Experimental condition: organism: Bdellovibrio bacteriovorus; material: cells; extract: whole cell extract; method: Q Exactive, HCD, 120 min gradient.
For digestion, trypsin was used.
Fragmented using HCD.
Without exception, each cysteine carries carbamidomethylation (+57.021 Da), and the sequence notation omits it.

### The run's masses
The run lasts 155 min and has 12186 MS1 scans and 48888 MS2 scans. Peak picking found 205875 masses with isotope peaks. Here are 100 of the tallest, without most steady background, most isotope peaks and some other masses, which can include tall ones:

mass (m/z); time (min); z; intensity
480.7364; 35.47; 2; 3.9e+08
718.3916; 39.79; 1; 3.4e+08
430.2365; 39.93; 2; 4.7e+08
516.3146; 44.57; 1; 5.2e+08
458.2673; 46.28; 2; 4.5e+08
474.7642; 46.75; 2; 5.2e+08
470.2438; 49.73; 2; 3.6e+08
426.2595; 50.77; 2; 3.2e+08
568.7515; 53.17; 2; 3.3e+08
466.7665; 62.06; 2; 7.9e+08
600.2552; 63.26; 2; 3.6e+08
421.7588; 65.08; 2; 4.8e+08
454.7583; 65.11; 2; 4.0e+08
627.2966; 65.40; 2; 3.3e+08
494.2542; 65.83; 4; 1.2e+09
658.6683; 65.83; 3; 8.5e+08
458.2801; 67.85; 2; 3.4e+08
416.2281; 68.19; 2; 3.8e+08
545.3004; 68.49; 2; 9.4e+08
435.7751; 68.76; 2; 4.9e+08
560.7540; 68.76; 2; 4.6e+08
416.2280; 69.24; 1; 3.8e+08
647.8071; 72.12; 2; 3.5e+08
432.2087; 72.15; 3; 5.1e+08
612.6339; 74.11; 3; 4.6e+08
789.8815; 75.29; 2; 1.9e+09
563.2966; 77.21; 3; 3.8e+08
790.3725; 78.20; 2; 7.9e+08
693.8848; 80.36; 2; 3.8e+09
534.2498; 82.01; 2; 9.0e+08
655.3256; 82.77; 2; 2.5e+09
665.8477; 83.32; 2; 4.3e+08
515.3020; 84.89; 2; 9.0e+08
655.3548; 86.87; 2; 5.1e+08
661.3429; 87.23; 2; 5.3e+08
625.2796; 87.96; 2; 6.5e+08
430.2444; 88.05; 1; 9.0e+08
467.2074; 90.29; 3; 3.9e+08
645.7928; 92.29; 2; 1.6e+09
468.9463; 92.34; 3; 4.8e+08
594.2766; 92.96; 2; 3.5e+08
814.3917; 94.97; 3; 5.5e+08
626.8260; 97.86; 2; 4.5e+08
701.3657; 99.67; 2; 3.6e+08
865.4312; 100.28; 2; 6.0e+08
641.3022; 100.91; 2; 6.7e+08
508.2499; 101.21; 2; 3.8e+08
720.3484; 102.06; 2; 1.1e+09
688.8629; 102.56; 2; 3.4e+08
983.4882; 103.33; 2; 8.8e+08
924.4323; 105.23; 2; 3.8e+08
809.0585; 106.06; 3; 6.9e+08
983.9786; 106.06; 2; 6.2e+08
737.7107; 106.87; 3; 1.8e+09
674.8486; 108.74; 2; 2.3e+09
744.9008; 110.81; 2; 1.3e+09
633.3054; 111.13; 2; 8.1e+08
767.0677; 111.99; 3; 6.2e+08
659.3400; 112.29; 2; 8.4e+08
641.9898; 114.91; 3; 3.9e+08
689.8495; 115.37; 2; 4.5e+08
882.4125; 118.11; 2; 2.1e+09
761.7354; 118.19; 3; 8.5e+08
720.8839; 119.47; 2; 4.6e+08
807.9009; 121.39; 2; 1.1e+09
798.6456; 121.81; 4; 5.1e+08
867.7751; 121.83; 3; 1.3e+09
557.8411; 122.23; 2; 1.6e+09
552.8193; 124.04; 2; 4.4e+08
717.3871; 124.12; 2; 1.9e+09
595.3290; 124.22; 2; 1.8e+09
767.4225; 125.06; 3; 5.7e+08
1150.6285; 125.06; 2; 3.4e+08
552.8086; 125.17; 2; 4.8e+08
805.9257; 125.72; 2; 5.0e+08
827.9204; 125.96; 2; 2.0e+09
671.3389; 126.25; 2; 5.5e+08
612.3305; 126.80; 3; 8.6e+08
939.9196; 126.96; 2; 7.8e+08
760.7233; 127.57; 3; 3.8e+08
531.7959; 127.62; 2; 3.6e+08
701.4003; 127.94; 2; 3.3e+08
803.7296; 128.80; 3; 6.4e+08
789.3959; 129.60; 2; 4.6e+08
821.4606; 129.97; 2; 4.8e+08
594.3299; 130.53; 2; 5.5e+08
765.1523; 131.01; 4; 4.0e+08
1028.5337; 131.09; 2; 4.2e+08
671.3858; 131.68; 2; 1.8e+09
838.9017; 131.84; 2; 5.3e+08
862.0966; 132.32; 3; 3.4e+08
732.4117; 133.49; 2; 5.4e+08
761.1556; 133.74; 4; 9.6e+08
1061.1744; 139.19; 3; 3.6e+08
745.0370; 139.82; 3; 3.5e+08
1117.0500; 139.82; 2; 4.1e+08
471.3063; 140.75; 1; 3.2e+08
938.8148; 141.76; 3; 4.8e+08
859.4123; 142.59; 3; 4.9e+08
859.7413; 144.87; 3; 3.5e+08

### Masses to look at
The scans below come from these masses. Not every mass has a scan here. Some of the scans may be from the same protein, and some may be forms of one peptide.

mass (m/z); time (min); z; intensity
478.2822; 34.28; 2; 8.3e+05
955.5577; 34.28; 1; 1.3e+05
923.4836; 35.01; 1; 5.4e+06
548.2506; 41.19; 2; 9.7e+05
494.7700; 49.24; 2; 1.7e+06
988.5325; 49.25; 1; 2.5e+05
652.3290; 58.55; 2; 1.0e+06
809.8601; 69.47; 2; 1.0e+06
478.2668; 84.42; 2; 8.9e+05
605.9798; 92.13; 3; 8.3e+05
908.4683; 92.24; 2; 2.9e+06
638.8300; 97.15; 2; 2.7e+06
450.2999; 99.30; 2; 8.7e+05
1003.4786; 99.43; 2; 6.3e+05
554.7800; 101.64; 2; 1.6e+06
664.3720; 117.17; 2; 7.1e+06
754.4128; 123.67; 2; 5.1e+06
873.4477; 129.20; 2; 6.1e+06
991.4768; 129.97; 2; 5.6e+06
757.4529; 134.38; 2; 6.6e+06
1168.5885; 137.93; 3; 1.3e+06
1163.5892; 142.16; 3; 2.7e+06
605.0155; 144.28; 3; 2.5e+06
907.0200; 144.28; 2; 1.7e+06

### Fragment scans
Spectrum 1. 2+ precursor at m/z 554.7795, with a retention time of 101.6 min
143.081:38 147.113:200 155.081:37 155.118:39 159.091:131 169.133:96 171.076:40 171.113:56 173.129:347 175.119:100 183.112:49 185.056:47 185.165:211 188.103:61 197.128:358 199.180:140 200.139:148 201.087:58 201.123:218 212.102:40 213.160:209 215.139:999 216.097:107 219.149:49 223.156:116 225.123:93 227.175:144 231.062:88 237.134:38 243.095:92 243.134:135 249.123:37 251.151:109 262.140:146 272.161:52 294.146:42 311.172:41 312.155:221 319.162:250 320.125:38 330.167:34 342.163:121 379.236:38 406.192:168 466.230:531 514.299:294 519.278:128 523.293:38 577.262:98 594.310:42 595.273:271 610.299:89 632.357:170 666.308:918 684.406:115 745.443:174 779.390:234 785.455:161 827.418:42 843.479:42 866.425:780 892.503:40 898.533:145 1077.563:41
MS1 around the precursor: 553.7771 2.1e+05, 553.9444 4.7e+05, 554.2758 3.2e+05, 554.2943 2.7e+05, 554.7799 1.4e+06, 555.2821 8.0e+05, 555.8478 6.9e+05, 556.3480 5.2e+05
Candidate: EISLAEFGDK
Probability correct: 0.99
From: histidine kinase (Bd0216, Q6MR81)
Peak assignments: 147.11 -> y1 | 173.13 -> internal IS-CO | 183.11 -> internal IS-H2O | 201.09 -> internal AE | 201.12 -> internal IS | 215.14 -> a2 | 225.12 -> b2-H2O | 243.13 -> b2 | 262.14 -> y2 | 272.16 -> internal SLA | 312.16 -> b3-H2O | 319.16 -> y3 | 320.13 -> internal FGD | 330.17 -> b3 | 466.23 -> y4 | 577.26 -> y5-H2O | 595.27 -> y5 | 666.31 -> y6 | 779.39 -> y7 | 866.43 -> y8

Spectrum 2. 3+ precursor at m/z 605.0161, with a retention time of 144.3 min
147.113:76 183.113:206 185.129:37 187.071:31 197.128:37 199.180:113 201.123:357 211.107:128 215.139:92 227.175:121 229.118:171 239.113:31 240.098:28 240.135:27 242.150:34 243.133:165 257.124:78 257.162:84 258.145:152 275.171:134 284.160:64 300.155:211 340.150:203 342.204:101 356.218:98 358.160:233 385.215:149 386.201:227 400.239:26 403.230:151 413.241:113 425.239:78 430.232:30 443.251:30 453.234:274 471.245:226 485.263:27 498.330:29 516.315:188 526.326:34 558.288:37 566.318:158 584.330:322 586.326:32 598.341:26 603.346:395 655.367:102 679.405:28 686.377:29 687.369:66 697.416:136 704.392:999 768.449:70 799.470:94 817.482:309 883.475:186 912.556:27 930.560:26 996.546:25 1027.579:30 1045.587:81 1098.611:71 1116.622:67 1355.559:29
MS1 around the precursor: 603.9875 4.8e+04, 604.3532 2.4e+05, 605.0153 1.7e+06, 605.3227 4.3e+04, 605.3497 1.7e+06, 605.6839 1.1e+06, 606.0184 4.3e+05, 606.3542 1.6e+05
Candidate: EVELILADLLTSIQQK
Probability correct: 0.99
From: histidine kinase (Bd0216, Q6MR81)
Peak assignments: 147.11 -> y1 | 185.13 -> internal LA | 187.07 -> internal AD | 197.13 -> internal LT-H2O | 199.18 -> internal LI-CO | 201.12 -> a2 | 211.11 -> b2-H2O | 215.14 -> internal LT | 227.18 -> internal LI | 229.12 -> b2 | 242.15 -> internal IQ | 243.13 -> internal EL | 257.12 -> internal QQ | 257.16 -> y2-H2O | 258.15 -> y2-NH3 | 275.17 -> y2 | 300.16 -> internal LAD | 340.15 -> b3-H2O | 342.20 -> internal VEL | 356.22 -> internal ELI | 358.16 -> b3 | 386.20 -> y3-NH3 | 400.24 -> y7-H2O++ | 403.23 -> y3 | 413.24 -> internal ILAD | 430.23 -> internal TSIQ | 443.25 -> a4 | 453.23 -> b4-H2O | 471.25 -> b4 | 516.32 -> y4 | 566.32 -> b5-H2O | 584.33 -> b5 | 603.35 -> y5 | 679.41 -> b6-H2O | 686.38 -> y6-H2O | 687.37 -> y6-NH3 | 697.42 -> b6 | 704.39 -> y6 | 768.45 -> b7 | 799.47 -> y7-H2O | 817.48 -> y7 | 883.48 -> b8 | 912.56 -> y8-H2O | 930.56 -> y8 | 1027.58 -> y9-H2O | 1045.59 -> y9 | 1098.61 -> y10-H2O | 1116.62 -> y10

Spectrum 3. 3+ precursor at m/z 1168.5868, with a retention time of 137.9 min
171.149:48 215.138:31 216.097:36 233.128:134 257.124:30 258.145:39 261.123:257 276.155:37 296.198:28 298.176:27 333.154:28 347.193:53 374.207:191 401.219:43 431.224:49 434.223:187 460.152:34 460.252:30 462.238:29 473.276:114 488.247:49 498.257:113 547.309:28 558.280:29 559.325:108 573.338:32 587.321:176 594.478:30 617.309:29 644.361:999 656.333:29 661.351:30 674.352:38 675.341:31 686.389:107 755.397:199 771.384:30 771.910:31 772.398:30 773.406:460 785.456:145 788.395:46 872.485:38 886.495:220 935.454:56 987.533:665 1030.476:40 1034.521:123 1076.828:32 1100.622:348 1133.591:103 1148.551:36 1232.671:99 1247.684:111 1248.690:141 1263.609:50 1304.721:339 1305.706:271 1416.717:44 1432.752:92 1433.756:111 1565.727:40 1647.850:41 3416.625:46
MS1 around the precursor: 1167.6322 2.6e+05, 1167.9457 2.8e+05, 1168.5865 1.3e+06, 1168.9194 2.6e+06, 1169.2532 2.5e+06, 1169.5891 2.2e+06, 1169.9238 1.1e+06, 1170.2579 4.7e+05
Candidate: VVPYLGGVSNFVNDM[Oxidation]TFSQQGFITIEPLSAEK
Probability correct: 0.99
From: Thiamine pyrimidine synthase (nrtA, Q6MLI9)
Peak assignments: 171.15 -> a2 | 215.14 -> internal IT | 216.10 -> internal SQ | 233.13 -> internal PY-CO | 257.12 -> internal QQ | 258.15 -> y2-H2O | 261.12 -> internal PY | 276.16 -> y2 | 296.20 -> b3 | 298.18 -> internal PLS | 333.15 -> internal QGF | 347.19 -> y3 | 374.21 -> internal PYL | 434.22 -> y4 | 473.28 -> internal VPYL | 488.25 -> internal PYLGG | 498.26 -> internal PLSAE | 547.31 -> y5 | 587.32 -> internal PYLGGV | 644.36 -> y6 | 686.39 -> b7 | 755.40 -> y7-H2O | 771.91 -> y14-H2O++ | 772.40 -> y14-NH3++ | 773.41 -> y7 | 785.46 -> b8 | 872.49 -> b9 | 886.50 -> y8 | 987.53 -> y9 | 1100.62 -> y10 | 1133.59 -> b11 | 1232.67 -> b12 | 1247.68 -> y11 | 1248.69 -> y11 iso1 | 1304.72 -> y12 | 1432.75 -> y13 | 1433.76 -> y13 iso1 | 1647.85 -> y15

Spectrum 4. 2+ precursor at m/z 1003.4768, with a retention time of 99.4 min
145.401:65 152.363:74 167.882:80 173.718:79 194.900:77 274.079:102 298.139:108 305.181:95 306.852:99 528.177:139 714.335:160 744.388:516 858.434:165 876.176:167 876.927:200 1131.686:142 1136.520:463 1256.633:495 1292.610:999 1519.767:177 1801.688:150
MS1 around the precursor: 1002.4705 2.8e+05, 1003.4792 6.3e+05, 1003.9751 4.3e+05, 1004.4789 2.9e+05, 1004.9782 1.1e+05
Candidate: DTVGNNIGVYDNPNDLSAK
Probability correct: 0.90
From: Formate dehydrogenase-O iron-sulfur subunit (fdoH, P0AAJ5, Escherichia coli)
Peak assignments: 298.14 -> b3-H2O | 305.18 -> y3 | 714.34 -> b7 | 744.39 -> y7 | 858.43 -> y8 | 1136.52 -> y10 | 1292.61 -> y12 | 1519.77 -> y14

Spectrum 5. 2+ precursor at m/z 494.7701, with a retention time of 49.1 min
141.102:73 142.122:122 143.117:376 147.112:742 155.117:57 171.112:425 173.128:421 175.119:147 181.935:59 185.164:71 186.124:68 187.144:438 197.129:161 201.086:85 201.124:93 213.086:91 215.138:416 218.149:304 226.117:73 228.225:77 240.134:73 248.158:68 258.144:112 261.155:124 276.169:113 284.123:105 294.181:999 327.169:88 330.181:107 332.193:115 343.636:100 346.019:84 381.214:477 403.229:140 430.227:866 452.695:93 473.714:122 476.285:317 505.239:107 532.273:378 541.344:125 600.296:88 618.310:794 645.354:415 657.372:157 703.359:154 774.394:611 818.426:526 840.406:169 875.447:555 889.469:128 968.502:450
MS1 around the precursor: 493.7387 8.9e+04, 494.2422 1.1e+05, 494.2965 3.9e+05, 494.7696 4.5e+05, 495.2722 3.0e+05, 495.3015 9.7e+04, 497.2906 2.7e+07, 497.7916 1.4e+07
Candidate: ITELEAANK
Probability correct: 0.99
From: histidine kinase (Bd0216, Q6MR81)
Peak assignments: 147.11 -> y1 | 187.14 -> a2 | 197.13 -> b2-H2O | 215.14 -> b2 | 261.16 -> y2 | 332.19 -> y3 | 403.23 -> y4 | 532.27 -> y5 | 645.35 -> y6 | 774.39 -> y7 | 875.45 -> y8

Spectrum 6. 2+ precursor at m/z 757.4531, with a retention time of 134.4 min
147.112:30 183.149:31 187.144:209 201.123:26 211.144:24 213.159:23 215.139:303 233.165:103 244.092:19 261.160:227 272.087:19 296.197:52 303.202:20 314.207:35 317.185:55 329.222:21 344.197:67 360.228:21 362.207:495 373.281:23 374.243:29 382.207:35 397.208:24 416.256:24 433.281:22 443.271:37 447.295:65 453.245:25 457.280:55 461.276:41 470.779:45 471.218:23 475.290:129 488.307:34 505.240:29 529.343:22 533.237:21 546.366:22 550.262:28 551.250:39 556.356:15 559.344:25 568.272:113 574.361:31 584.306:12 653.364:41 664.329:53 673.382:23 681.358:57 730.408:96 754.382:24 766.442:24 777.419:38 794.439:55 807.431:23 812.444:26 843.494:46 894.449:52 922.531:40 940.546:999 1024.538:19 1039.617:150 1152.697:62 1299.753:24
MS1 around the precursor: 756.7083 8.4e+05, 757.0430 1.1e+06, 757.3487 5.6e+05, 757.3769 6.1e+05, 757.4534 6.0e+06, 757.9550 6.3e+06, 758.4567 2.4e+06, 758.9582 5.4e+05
Candidate: TLFLVPLGNADLLK
Probability correct: 0.99
From: Hypothetical metallo hydrolase (Bd2858, Q6MJC3)
Peak assignments: 147.11 -> y1 | 183.15 -> internal PL-CO | 187.14 -> a2 | 211.14 -> internal PL | 213.16 -> internal LV | 215.14 -> b2 | 233.17 -> internal LF-CO | 261.16 -> internal LF | 344.20 -> b3-H2O | 360.23 -> internal FLV | 362.21 -> b3 | 373.28 -> y3 | 374.24 -> internal LFL | 382.21 -> internal PLGN | 447.30 -> a4 | 453.25 -> internal PLGNA | 457.28 -> b4-H2O | 470.78 -> y9++ | 475.29 -> b4 | 488.31 -> y4 | 546.37 -> a5 | 559.34 -> y5 | 568.27 -> internal PLGNAD | 574.36 -> b5 | 673.38 -> y6 | 730.41 -> y7 | 843.49 -> y8 | 922.53 -> y9-H2O | 940.55 -> y9 | 1039.62 -> y10 | 1152.70 -> y11

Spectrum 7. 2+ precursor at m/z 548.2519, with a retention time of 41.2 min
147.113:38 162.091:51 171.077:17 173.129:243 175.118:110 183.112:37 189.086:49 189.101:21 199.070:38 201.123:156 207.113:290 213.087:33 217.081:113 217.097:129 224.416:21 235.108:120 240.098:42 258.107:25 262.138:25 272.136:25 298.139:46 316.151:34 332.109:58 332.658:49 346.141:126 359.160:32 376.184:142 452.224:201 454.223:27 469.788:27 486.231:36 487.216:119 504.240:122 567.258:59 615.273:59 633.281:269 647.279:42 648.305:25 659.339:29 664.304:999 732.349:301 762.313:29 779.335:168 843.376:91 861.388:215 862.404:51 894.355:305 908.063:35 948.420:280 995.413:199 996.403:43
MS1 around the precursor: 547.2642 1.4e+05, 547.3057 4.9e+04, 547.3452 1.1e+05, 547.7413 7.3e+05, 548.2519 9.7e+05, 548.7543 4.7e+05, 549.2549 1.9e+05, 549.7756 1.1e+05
Candidate: FSEVEQNDK
Probability correct: 0.99
From: Formate dehydrogenase-O iron-sulfur subunit (fdoH, P0AAJ5, Escherichia coli)
Peak assignments: 147.11 -> y1 | 189.09 -> internal SE-CO | 199.07 -> internal SE-H2O | 207.11 -> a2 | 217.08 -> internal SE | 217.10 -> b2-H2O | 235.11 -> b2 | 240.10 -> internal EQ-H2O | 258.11 -> internal EQ | 262.14 -> y2 | 346.14 -> b3-H2O | 359.16 -> y3-NH3 | 376.18 -> y3 | 486.23 -> y4-H2O | 487.22 -> y4-NH3 | 504.24 -> y4 | 615.27 -> y5-H2O | 633.28 -> y5 | 732.35 -> y6 | 843.38 -> y7-H2O | 861.39 -> y7 | 948.42 -> y8
Probably mixed in: VTDDPDYNR (2+, m/z 547.74): 175.12 -> y1 | 201.12 -> b2 | 316.15 -> b3 | 452.22 -> y3 | 664.30 -> y5 | 894.36 -> y7

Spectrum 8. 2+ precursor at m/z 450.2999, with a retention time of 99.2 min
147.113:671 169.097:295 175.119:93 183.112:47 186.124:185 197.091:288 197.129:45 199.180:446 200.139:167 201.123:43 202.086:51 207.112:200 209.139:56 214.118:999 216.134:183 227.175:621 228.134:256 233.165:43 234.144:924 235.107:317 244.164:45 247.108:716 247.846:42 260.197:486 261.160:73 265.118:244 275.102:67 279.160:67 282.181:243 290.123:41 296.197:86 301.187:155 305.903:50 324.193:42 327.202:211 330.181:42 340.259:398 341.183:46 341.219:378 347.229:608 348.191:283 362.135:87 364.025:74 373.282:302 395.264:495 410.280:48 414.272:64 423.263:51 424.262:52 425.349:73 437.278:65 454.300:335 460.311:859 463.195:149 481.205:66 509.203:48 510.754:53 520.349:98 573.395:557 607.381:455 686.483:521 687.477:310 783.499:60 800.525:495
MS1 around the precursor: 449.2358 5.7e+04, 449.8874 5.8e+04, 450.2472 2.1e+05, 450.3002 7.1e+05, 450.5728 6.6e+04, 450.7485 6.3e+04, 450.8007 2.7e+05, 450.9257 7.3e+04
Candidate: VNLILISK
Probability correct: 0.99
From: histidine kinase (Bd0216, Q6MR81)
Peak assignments: 147.11 -> y1 | 183.11 -> internal IS-H2O | 186.12 -> a2 | 197.09 -> b2-NH3 | 199.18 -> internal LI-CO | 200.14 -> internal NL-CO | 201.12 -> internal IS | 214.12 -> b2 | 216.13 -> y2-H2O | 227.18 -> internal LI | 228.13 -> internal NL | 234.14 -> y2 | 327.20 -> b3 | 340.26 -> internal LIL | 341.22 -> internal NLI | 347.23 -> y3 | 423.26 -> b4-NH3 | 454.30 -> internal NLIL | 460.31 -> y4 | 573.40 -> y5 | 686.48 -> y6 | 783.50 -> y7-NH3 | 800.53 -> y7

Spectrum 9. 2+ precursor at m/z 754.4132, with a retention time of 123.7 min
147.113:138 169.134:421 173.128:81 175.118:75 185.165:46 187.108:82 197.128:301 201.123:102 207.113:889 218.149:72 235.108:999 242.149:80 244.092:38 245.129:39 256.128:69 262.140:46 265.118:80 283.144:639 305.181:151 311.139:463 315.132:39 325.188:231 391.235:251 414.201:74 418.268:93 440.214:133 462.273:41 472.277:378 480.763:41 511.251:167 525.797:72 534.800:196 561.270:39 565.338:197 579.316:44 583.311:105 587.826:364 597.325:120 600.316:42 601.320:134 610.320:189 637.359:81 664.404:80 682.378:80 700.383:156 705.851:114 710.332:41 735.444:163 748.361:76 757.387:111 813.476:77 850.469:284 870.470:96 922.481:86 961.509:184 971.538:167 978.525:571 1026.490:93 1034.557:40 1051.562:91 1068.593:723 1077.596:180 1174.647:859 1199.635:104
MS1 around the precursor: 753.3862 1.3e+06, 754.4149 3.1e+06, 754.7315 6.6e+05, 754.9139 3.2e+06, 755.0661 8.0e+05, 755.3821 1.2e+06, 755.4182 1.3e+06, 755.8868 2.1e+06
Candidate: SFVPVQDAVFLSAK
Probability correct: 0.99
From: histidine kinase (Bd0216, Q6MR81)
Peak assignments: 147.11 -> y1 | 169.13 -> internal VP-CO | 197.13 -> internal VP | 201.12 -> y2-NH3 | 207.11 -> a2 | 218.15 -> y2 | 235.11 -> b2 | 244.09 -> internal QD | 305.18 -> y3 | 315.13 -> internal QDA | 325.19 -> internal PVQ | 414.20 -> internal VQDA | 418.27 -> y4 | 440.21 -> internal PVQD | 480.76 -> y9-H2O++ | 511.25 -> internal PVQDA | 565.34 -> y5 | 579.32 -> y11-NH3++ | 587.83 -> y11++ | 610.32 -> internal PVQDAV | 637.36 -> y12++ | 664.40 -> y6 | 735.44 -> y7 | 850.47 -> y8 | 961.51 -> y9-NH3 | 978.53 -> y9 | 1077.60 -> y10 | 1174.65 -> y11

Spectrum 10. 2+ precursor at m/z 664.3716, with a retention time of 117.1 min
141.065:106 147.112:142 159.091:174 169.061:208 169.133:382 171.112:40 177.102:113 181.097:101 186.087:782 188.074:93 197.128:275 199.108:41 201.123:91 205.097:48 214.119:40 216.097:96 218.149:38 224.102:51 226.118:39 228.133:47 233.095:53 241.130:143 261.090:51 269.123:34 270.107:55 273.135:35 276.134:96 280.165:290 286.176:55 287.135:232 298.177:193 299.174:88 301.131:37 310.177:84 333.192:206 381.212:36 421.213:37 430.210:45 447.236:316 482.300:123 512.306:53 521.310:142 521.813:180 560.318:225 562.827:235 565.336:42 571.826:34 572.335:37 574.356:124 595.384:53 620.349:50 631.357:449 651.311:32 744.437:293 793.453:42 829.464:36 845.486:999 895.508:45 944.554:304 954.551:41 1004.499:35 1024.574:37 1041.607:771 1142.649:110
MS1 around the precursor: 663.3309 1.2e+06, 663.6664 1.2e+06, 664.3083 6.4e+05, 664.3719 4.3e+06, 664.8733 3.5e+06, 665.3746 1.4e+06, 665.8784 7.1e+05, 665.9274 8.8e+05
Candidate: ANTPVTLALNWK
Probability correct: 0.99
From: Thiamine pyrimidine synthase (nrtA, Q6MLI9)
Peak assignments: 147.11 -> y1 | 159.09 -> W immonium | 169.06 -> b2-NH3 | 169.13 -> internal PV-CO | 171.11 -> internal TP-CO | 181.10 -> internal TP-H2O | 186.09 -> b2 | 197.13 -> internal PV | 199.11 -> internal TP | 201.12 -> internal VT | 216.10 -> internal NT | 228.13 -> internal LN | 269.12 -> b3-H2O | 270.11 -> b3-NH3 | 273.14 -> internal NW-CO | 280.17 -> internal TPV-H2O | 286.18 -> internal TLA | 287.14 -> b3 | 298.18 -> internal TPV | 301.13 -> internal NW | 333.19 -> y2 | 430.21 -> y3-NH3 | 447.24 -> y3 | 482.30 -> internal PVTLA | 512.31 -> y9-H2O++ | 521.31 -> y9++ | 521.81 -> y9++ iso1 | 560.32 -> y4 | 562.83 -> y10-H2O++ | 571.83 -> y10++ | 595.38 -> internal PVTLAL | 631.36 -> y5 | 744.44 -> y6 | 845.49 -> y7 | 944.55 -> y8 | 1024.57 -> y9-NH3 | 1041.61 -> y9 | 1142.65 -> y10

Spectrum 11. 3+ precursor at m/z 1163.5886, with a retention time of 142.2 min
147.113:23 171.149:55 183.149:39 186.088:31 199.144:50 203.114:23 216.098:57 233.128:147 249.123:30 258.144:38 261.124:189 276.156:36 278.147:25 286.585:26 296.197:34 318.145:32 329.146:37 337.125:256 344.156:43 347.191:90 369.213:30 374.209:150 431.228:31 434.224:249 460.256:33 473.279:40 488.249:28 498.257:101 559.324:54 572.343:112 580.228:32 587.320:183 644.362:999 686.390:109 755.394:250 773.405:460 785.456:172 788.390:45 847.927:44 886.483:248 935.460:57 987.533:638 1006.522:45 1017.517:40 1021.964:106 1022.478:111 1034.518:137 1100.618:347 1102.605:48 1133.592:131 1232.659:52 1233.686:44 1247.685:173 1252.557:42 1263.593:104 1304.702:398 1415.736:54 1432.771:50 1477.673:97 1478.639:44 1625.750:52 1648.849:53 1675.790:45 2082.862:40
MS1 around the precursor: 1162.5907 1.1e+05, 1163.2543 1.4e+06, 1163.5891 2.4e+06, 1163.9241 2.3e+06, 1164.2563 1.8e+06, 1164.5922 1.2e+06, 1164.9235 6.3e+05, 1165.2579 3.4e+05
Candidate: VVPYLGGVSNFVNDMTFSQQGFITIEPLSAEK at M+1
Probability correct: 0.95
From: Thiamine pyrimidine synthase (nrtA, Q6MLI9)
Peak assignments: 147.11 -> y1 | 171.15 -> a2 | 186.09 -> internal QG | 199.14 -> b2 | 216.10 -> internal SQ | 233.13 -> internal PY-CO | 249.12 -> internal TF | 258.14 -> y2-H2O | 261.12 -> internal PY | 276.16 -> y2 | 296.20 -> b3 | 329.15 -> internal VND | 344.16 -> internal SQQ | 347.19 -> y3 | 369.21 -> internal PLSA | 374.21 -> internal PYL | 431.23 -> internal PYLG | 434.22 -> y4 | 473.28 -> internal VPYL | 488.25 -> internal PYLGG | 498.26 -> internal PLSAE | 572.34 -> b5 | 587.32 -> internal PYLGGV | 644.36 -> y6 | 686.39 -> b7 | 755.39 -> y7-H2O | 773.41 -> y7 | 785.46 -> b8 | 886.48 -> y8 | 987.53 -> y9 | 1100.62 -> y10 | 1133.59 -> b11 | 1232.66 -> b12 | 1247.69 -> y11 | 1304.70 -> y12 | 1415.74 -> y13-NH3 | 1432.77 -> y13

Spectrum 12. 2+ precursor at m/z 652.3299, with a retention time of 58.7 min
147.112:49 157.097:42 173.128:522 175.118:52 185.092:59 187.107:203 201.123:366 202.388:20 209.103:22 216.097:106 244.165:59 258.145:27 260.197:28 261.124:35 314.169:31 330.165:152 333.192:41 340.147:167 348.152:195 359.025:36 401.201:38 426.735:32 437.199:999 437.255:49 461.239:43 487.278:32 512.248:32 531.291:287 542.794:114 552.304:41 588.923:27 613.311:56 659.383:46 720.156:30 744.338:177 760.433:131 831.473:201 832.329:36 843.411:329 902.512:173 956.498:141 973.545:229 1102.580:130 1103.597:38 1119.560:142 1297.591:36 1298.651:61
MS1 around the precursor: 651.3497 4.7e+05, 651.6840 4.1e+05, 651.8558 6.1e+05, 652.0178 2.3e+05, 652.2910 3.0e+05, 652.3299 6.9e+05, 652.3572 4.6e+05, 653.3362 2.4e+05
Candidate: SPYIVMTHAER
Probability correct: 0.99
From: Thiamine pyrimidine synthase (nrtA, Q6MLI9)
Peak assignments: 157.10 -> a2 | 175.12 -> y1 | 185.09 -> b2 | 348.15 -> b3 | 461.24 -> b4 | 512.25 -> y4 | 613.31 -> y5 | 744.34 -> y6 | 843.41 -> y7 | 956.50 -> y8 | 1119.56 -> y9
Probably mixed in: SLEAAATKPTWK (2+, m/z 651.86): 147.11 -> y1 | 201.12 -> b2 | 330.17 -> b3 | 333.19 -> y2 | 401.20 -> b4 | 531.29 -> y4 | 659.38 -> y5 | 760.43 -> y6 | 831.47 -> y7 | 902.51 -> y8 | 973.55 -> y9 | 1102.58 -> y10

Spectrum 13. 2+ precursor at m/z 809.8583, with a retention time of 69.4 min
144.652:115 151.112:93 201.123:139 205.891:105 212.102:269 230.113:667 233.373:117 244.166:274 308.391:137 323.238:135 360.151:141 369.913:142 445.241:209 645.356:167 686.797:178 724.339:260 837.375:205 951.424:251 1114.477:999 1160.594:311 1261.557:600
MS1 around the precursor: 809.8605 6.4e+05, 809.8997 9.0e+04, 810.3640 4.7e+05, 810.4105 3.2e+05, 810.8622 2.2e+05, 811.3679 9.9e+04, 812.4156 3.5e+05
Candidate: GATQFYNNYDNSPK
Probability correct: 0.99
From: Hypothetical metallo hydrolase (Bd2858, Q6MJC3)
Peak assignments: 212.10 -> b3-H2O | 230.11 -> b3 | 244.17 -> y2 | 445.24 -> y4 | 686.80 -> y11-NH3++ | 837.38 -> y7 | 951.42 -> y8 | 1114.48 -> y9 | 1261.56 -> y10

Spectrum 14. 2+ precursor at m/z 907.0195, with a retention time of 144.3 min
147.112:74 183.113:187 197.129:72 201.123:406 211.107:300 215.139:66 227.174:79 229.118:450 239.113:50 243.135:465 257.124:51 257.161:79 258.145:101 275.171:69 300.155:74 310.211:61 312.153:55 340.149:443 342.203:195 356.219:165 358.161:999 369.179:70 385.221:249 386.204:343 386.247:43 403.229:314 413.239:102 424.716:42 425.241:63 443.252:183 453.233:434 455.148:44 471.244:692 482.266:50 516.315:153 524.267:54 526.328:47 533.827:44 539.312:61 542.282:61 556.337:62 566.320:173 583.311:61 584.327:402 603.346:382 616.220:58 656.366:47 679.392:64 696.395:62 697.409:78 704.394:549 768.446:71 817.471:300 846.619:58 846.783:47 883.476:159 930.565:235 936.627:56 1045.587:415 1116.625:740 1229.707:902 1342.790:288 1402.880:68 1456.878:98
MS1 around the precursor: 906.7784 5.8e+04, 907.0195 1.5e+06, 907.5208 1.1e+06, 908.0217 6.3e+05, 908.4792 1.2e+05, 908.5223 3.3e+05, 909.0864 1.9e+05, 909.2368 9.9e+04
Same neutral mass as scan 2, in a different charge state and at about the same time. Recurring here: scan 2's y3, y4, y5, y6, y7, y8, y9 and y10.
Candidate: EVELILADLLTSIQQK
Probability correct: 0.99
From: histidine kinase (Bd0216, Q6MR81)
Peak assignments: 147.11 -> y1 | 197.13 -> internal LT-H2O | 201.12 -> a2 | 211.11 -> b2-H2O | 215.14 -> internal LT | 227.17 -> internal LI | 229.12 -> b2 | 243.14 -> internal EL | 257.12 -> internal QQ | 257.16 -> y2-H2O | 258.15 -> y2-NH3 | 275.17 -> y2 | 300.16 -> internal LAD | 340.15 -> b3-H2O | 342.20 -> internal VEL | 356.22 -> internal ELI | 358.16 -> b3 | 385.22 -> y3-H2O | 386.20 -> y3-NH3 | 403.23 -> y3 | 413.24 -> internal ILAD | 443.25 -> a4 | 453.23 -> b4-H2O | 471.24 -> b4 | 516.32 -> y4 | 556.34 -> a5 | 566.32 -> b5-H2O | 584.33 -> b5 | 603.35 -> y5 | 697.41 -> b6 | 704.39 -> y6 | 768.45 -> b7 | 817.47 -> y7 | 883.48 -> b8 | 930.57 -> y8 | 1045.59 -> y9 | 1116.63 -> y10 | 1229.71 -> y11 | 1342.79 -> y12

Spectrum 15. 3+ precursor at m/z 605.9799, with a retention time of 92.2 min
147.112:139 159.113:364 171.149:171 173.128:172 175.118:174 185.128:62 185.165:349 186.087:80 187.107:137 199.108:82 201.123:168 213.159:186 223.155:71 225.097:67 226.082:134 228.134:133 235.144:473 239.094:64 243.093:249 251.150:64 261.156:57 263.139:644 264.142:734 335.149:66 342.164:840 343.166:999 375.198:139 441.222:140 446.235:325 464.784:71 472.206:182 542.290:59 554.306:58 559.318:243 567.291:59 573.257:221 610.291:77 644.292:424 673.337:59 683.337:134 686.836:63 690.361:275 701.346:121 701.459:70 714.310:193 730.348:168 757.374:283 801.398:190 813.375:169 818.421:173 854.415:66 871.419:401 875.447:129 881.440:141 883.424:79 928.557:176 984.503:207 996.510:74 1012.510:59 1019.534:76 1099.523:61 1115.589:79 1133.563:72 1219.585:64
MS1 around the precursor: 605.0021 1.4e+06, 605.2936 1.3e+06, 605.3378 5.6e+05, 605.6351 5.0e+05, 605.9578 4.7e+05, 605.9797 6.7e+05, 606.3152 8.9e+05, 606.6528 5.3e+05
Candidate: VLEGGSGTPTVQMLANNK
Probability correct: 0.99
From: Thiamine pyrimidine synthase (nrtA, Q6MLI9)
Peak assignments: 147.11 -> y1 | 185.17 -> a2 | 213.16 -> b2 | 261.16 -> y2 | 375.20 -> y3 | 446.24 -> y4 | 542.29 -> y5-NH3 | 559.32 -> y5 | 673.34 -> y6-NH3 | 683.34 -> b8-H2O | 690.36 -> y6 | 701.35 -> b8 | 801.40 -> y7-NH3 | 818.42 -> y7 | 881.44 -> b10-H2O | 1115.59 -> y10

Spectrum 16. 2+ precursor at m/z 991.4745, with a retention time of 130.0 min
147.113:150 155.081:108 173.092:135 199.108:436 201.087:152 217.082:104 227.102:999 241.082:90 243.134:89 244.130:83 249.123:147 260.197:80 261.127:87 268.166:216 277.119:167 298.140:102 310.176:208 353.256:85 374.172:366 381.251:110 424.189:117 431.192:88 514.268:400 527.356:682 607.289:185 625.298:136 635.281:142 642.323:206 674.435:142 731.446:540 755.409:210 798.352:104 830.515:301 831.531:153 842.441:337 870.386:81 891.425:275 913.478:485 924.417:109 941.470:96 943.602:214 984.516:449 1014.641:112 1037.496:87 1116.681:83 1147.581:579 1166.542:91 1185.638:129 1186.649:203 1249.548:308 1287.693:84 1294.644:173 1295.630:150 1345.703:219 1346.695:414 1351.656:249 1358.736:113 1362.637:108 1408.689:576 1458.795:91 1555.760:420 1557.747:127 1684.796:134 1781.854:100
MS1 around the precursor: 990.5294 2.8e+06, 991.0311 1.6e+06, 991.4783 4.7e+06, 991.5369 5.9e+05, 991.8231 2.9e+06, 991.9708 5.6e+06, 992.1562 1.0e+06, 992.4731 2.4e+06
Candidate: AEPEFGGFYAASLQGFYK
Probability correct: 0.99
From: Thiamine pyrimidine synthase (nrtA, Q6MLI9)
Peak assignments: 147.11 -> y1 | 173.09 -> a2 | 201.09 -> b2 | 298.14 -> b3 | 310.18 -> y2 | 374.17 -> internal PEF | 431.19 -> internal PEFG | 514.27 -> y4 | 625.30 -> y5-NH3 | 635.28 -> internal PEFGGF | 642.32 -> y5 | 755.41 -> y6 | 842.44 -> y7 | 891.43 -> y16++ | 913.48 -> y8 | 984.52 -> y9 | 1147.58 -> y10 | 1294.64 -> y11 | 1408.69 -> y13 | 1555.76 -> y14 | 1684.80 -> y15 | 1781.85 -> y16

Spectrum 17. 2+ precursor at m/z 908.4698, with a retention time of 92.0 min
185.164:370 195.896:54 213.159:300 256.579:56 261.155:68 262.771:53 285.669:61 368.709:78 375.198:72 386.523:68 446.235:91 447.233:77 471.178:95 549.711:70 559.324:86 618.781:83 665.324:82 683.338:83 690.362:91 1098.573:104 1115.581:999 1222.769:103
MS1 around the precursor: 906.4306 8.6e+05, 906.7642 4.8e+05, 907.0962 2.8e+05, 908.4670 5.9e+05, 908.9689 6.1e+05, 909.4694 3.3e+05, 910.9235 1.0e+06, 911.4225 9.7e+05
The same neutral mass as scan 15, in a different charge state and at about the same time. Shared peaks include that scan's b2, y2, y3, y4, y5, y6 and y10.
Candidate: VLEGGSGTPTVQMLANNK
Probability correct: 0.90
From: Thiamine pyrimidine synthase (nrtA, Q6MLI9)
Peak assignments: 185.16 -> a2 | 213.16 -> b2 | 261.16 -> y2 | 375.20 -> y3 | 446.24 -> y4 | 559.32 -> y5 | 683.34 -> b8-H2O | 690.36 -> y6 | 1115.58 -> y10

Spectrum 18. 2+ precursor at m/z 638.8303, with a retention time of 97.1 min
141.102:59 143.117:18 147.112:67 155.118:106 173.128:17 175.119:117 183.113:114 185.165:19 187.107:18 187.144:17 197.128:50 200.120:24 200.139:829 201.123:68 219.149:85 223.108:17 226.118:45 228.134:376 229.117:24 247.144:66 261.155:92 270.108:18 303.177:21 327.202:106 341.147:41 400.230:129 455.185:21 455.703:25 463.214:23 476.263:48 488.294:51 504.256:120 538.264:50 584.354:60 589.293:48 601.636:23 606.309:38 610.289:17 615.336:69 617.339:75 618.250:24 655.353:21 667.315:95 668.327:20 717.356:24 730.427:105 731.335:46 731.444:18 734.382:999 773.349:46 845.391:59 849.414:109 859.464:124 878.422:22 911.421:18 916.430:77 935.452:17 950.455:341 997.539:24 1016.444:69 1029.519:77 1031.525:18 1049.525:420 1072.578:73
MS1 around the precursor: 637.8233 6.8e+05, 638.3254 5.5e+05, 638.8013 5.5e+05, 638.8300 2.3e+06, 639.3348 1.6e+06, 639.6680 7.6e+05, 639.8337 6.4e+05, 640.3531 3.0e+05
Candidate: NIVTDPVFSER
Probability correct: 0.99
From: Hypothetical metallo hydrolase (Bd2858, Q6MJC3)
Peak assignments: 173.13 -> internal VT-CO | 175.12 -> y1 | 183.11 -> internal VT-H2O | 197.13 -> internal PV | 200.14 -> a2 | 201.12 -> internal VT | 219.15 -> internal VF-CO | 228.13 -> b2 | 247.14 -> internal VF | 327.20 -> b3 | 538.26 -> y4 | 717.36 -> y6-NH3 | 734.38 -> y6 | 849.41 -> y7 | 950.46 -> y8 | 1049.53 -> y9

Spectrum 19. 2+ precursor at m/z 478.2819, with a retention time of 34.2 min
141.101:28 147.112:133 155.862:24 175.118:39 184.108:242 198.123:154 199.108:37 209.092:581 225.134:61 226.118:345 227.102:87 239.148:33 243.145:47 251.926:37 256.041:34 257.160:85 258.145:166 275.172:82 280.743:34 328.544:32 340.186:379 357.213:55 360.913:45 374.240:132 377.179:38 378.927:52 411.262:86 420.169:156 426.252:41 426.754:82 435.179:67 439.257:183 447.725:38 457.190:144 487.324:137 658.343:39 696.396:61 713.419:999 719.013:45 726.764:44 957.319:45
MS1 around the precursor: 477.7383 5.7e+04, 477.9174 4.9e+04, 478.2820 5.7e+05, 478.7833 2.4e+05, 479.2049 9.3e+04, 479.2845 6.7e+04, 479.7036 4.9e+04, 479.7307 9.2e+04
Candidate: NKPELVQK
Probability correct: 0.99
From: Thiamine pyrimidine synthase (nrtA, Q6MLI9)
Peak assignments: 147.11 -> y1 | 199.11 -> internal PE-CO | 209.09 -> internal PE-H2O | 225.13 -> b2-H2O | 226.12 -> b2-NH3 | 227.10 -> internal PE | 243.15 -> b2 | 257.16 -> y2-H2O | 258.15 -> y2-NH3 | 275.17 -> y2 | 340.19 -> internal PEL | 357.21 -> y6++ | 374.24 -> y3 | 439.26 -> internal PELV | 487.32 -> y4 | 696.40 -> y6-NH3 | 713.42 -> y6

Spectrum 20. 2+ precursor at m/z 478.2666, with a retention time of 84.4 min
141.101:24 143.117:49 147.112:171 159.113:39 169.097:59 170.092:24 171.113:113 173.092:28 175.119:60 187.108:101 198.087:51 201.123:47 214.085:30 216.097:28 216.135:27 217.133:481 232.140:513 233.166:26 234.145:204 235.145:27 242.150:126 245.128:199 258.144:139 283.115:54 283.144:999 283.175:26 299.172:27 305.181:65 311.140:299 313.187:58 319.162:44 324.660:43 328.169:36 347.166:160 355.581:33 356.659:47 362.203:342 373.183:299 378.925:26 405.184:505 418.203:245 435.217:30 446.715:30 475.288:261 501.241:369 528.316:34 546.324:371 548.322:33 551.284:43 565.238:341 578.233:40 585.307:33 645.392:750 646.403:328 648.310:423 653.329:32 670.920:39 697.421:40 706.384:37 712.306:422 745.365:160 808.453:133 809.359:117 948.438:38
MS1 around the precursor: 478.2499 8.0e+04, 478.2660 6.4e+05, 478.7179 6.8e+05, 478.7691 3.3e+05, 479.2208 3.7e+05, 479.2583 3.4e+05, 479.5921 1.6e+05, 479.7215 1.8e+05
Candidate: FYVALGASK
Probability correct: 0.99
From: histidine kinase (Bd0216, Q6MR81)
Peak assignments: 147.11 -> y1 | 173.09 -> y4-NH3++ | 198.09 -> internal GAS-H2O | 216.10 -> internal GAS | 216.14 -> y2-H2O | 234.15 -> y2 | 242.15 -> internal ALG | 283.14 -> a2 | 305.18 -> y3 | 311.14 -> b2 | 313.19 -> internal ALGA | 362.20 -> y4 | 475.29 -> y5 | 528.32 -> y6-H2O | 546.32 -> y6 | 645.39 -> y7 | 808.45 -> y8

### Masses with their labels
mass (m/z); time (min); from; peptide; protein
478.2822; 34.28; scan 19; NKPELVQK; nrtA
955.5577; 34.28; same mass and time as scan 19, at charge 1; NKPELVQK; nrtA
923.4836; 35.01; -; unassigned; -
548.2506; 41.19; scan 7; FSEVEQNDK; fdoH
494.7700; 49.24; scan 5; ITELEAANK; histidine kinase (Q6MR81)
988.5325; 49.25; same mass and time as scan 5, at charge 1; ITELEAANK; histidine kinase (Q6MR81)
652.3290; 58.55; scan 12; SPYIVMTHAER; nrtA
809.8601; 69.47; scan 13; GATQFYNNYDNSPK; Hypothetical metallo hydrolase (Q6MJC3)
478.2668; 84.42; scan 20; FYVALGASK; histidine kinase (Q6MR81)
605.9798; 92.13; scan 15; VLEGGSGTPTVQMLANNK; nrtA
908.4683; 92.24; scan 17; VLEGGSGTPTVQMLANNK; nrtA
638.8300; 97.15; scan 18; NIVTDPVFSER; Hypothetical metallo hydrolase (Q6MJC3)
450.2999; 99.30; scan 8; VNLILISK; histidine kinase (Q6MR81)
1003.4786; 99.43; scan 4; DTVGNNIGVYDNPNDLSAK; fdoH
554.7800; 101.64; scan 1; EISLAEFGDK; histidine kinase (Q6MR81)
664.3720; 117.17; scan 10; ANTPVTLALNWK; nrtA
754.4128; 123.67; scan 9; SFVPVQDAVFLSAK; histidine kinase (Q6MR81)
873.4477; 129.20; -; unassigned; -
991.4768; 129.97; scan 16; AEPEFGGFYAASLQGFYK; nrtA
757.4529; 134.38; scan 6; TLFLVPLGNADLLK; Hypothetical metallo hydrolase (Q6MJC3)
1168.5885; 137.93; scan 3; VVPYLGGVSNFVNDM[Oxidation]TFSQQGFITIEPLSAEK; nrtA
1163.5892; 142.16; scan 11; VVPYLGGVSNFVNDMTFSQQGFITIEPLSAEK at M+1; nrtA
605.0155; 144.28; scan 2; EVELILADLLTSIQQK; histidine kinase (Q6MR81)
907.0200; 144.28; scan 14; EVELILADLLTSIQQK; histidine kinase (Q6MR81)

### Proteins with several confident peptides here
- Scans 1, 2, 5, 8, 9, 14 and 20: 6 peptides of histidine kinase (Bd0216, Q6MR81). These scans cover residues 57-72, 133-146, 156-165, 168-175, 269-277 and 369-377 of its 655 residues.
- Scans 3, 10, 11, 12, 15, 16, 17 and 19: 6 peptides of Thiamine pyrimidine synthase (nrtA, Q6MLI9). These scans cover residues 20-49, 57-74, 107-117, 155-186 and 217-224 of its 310 residues.
- Scans 4 and 7: 2 peptides of Formate dehydrogenase-O iron-sulfur subunit (fdoH, P0AAJ5, Escherichia coli). These scans cover residues 57-75 and 82-90 of its 300 residues.
- Scans 6, 13 and 18: 3 peptides of Hypothetical metallo hydrolase (Bd2858, Q6MJC3). These scans cover residues 43-56, 114-124 and 178-191 of its 358 residues.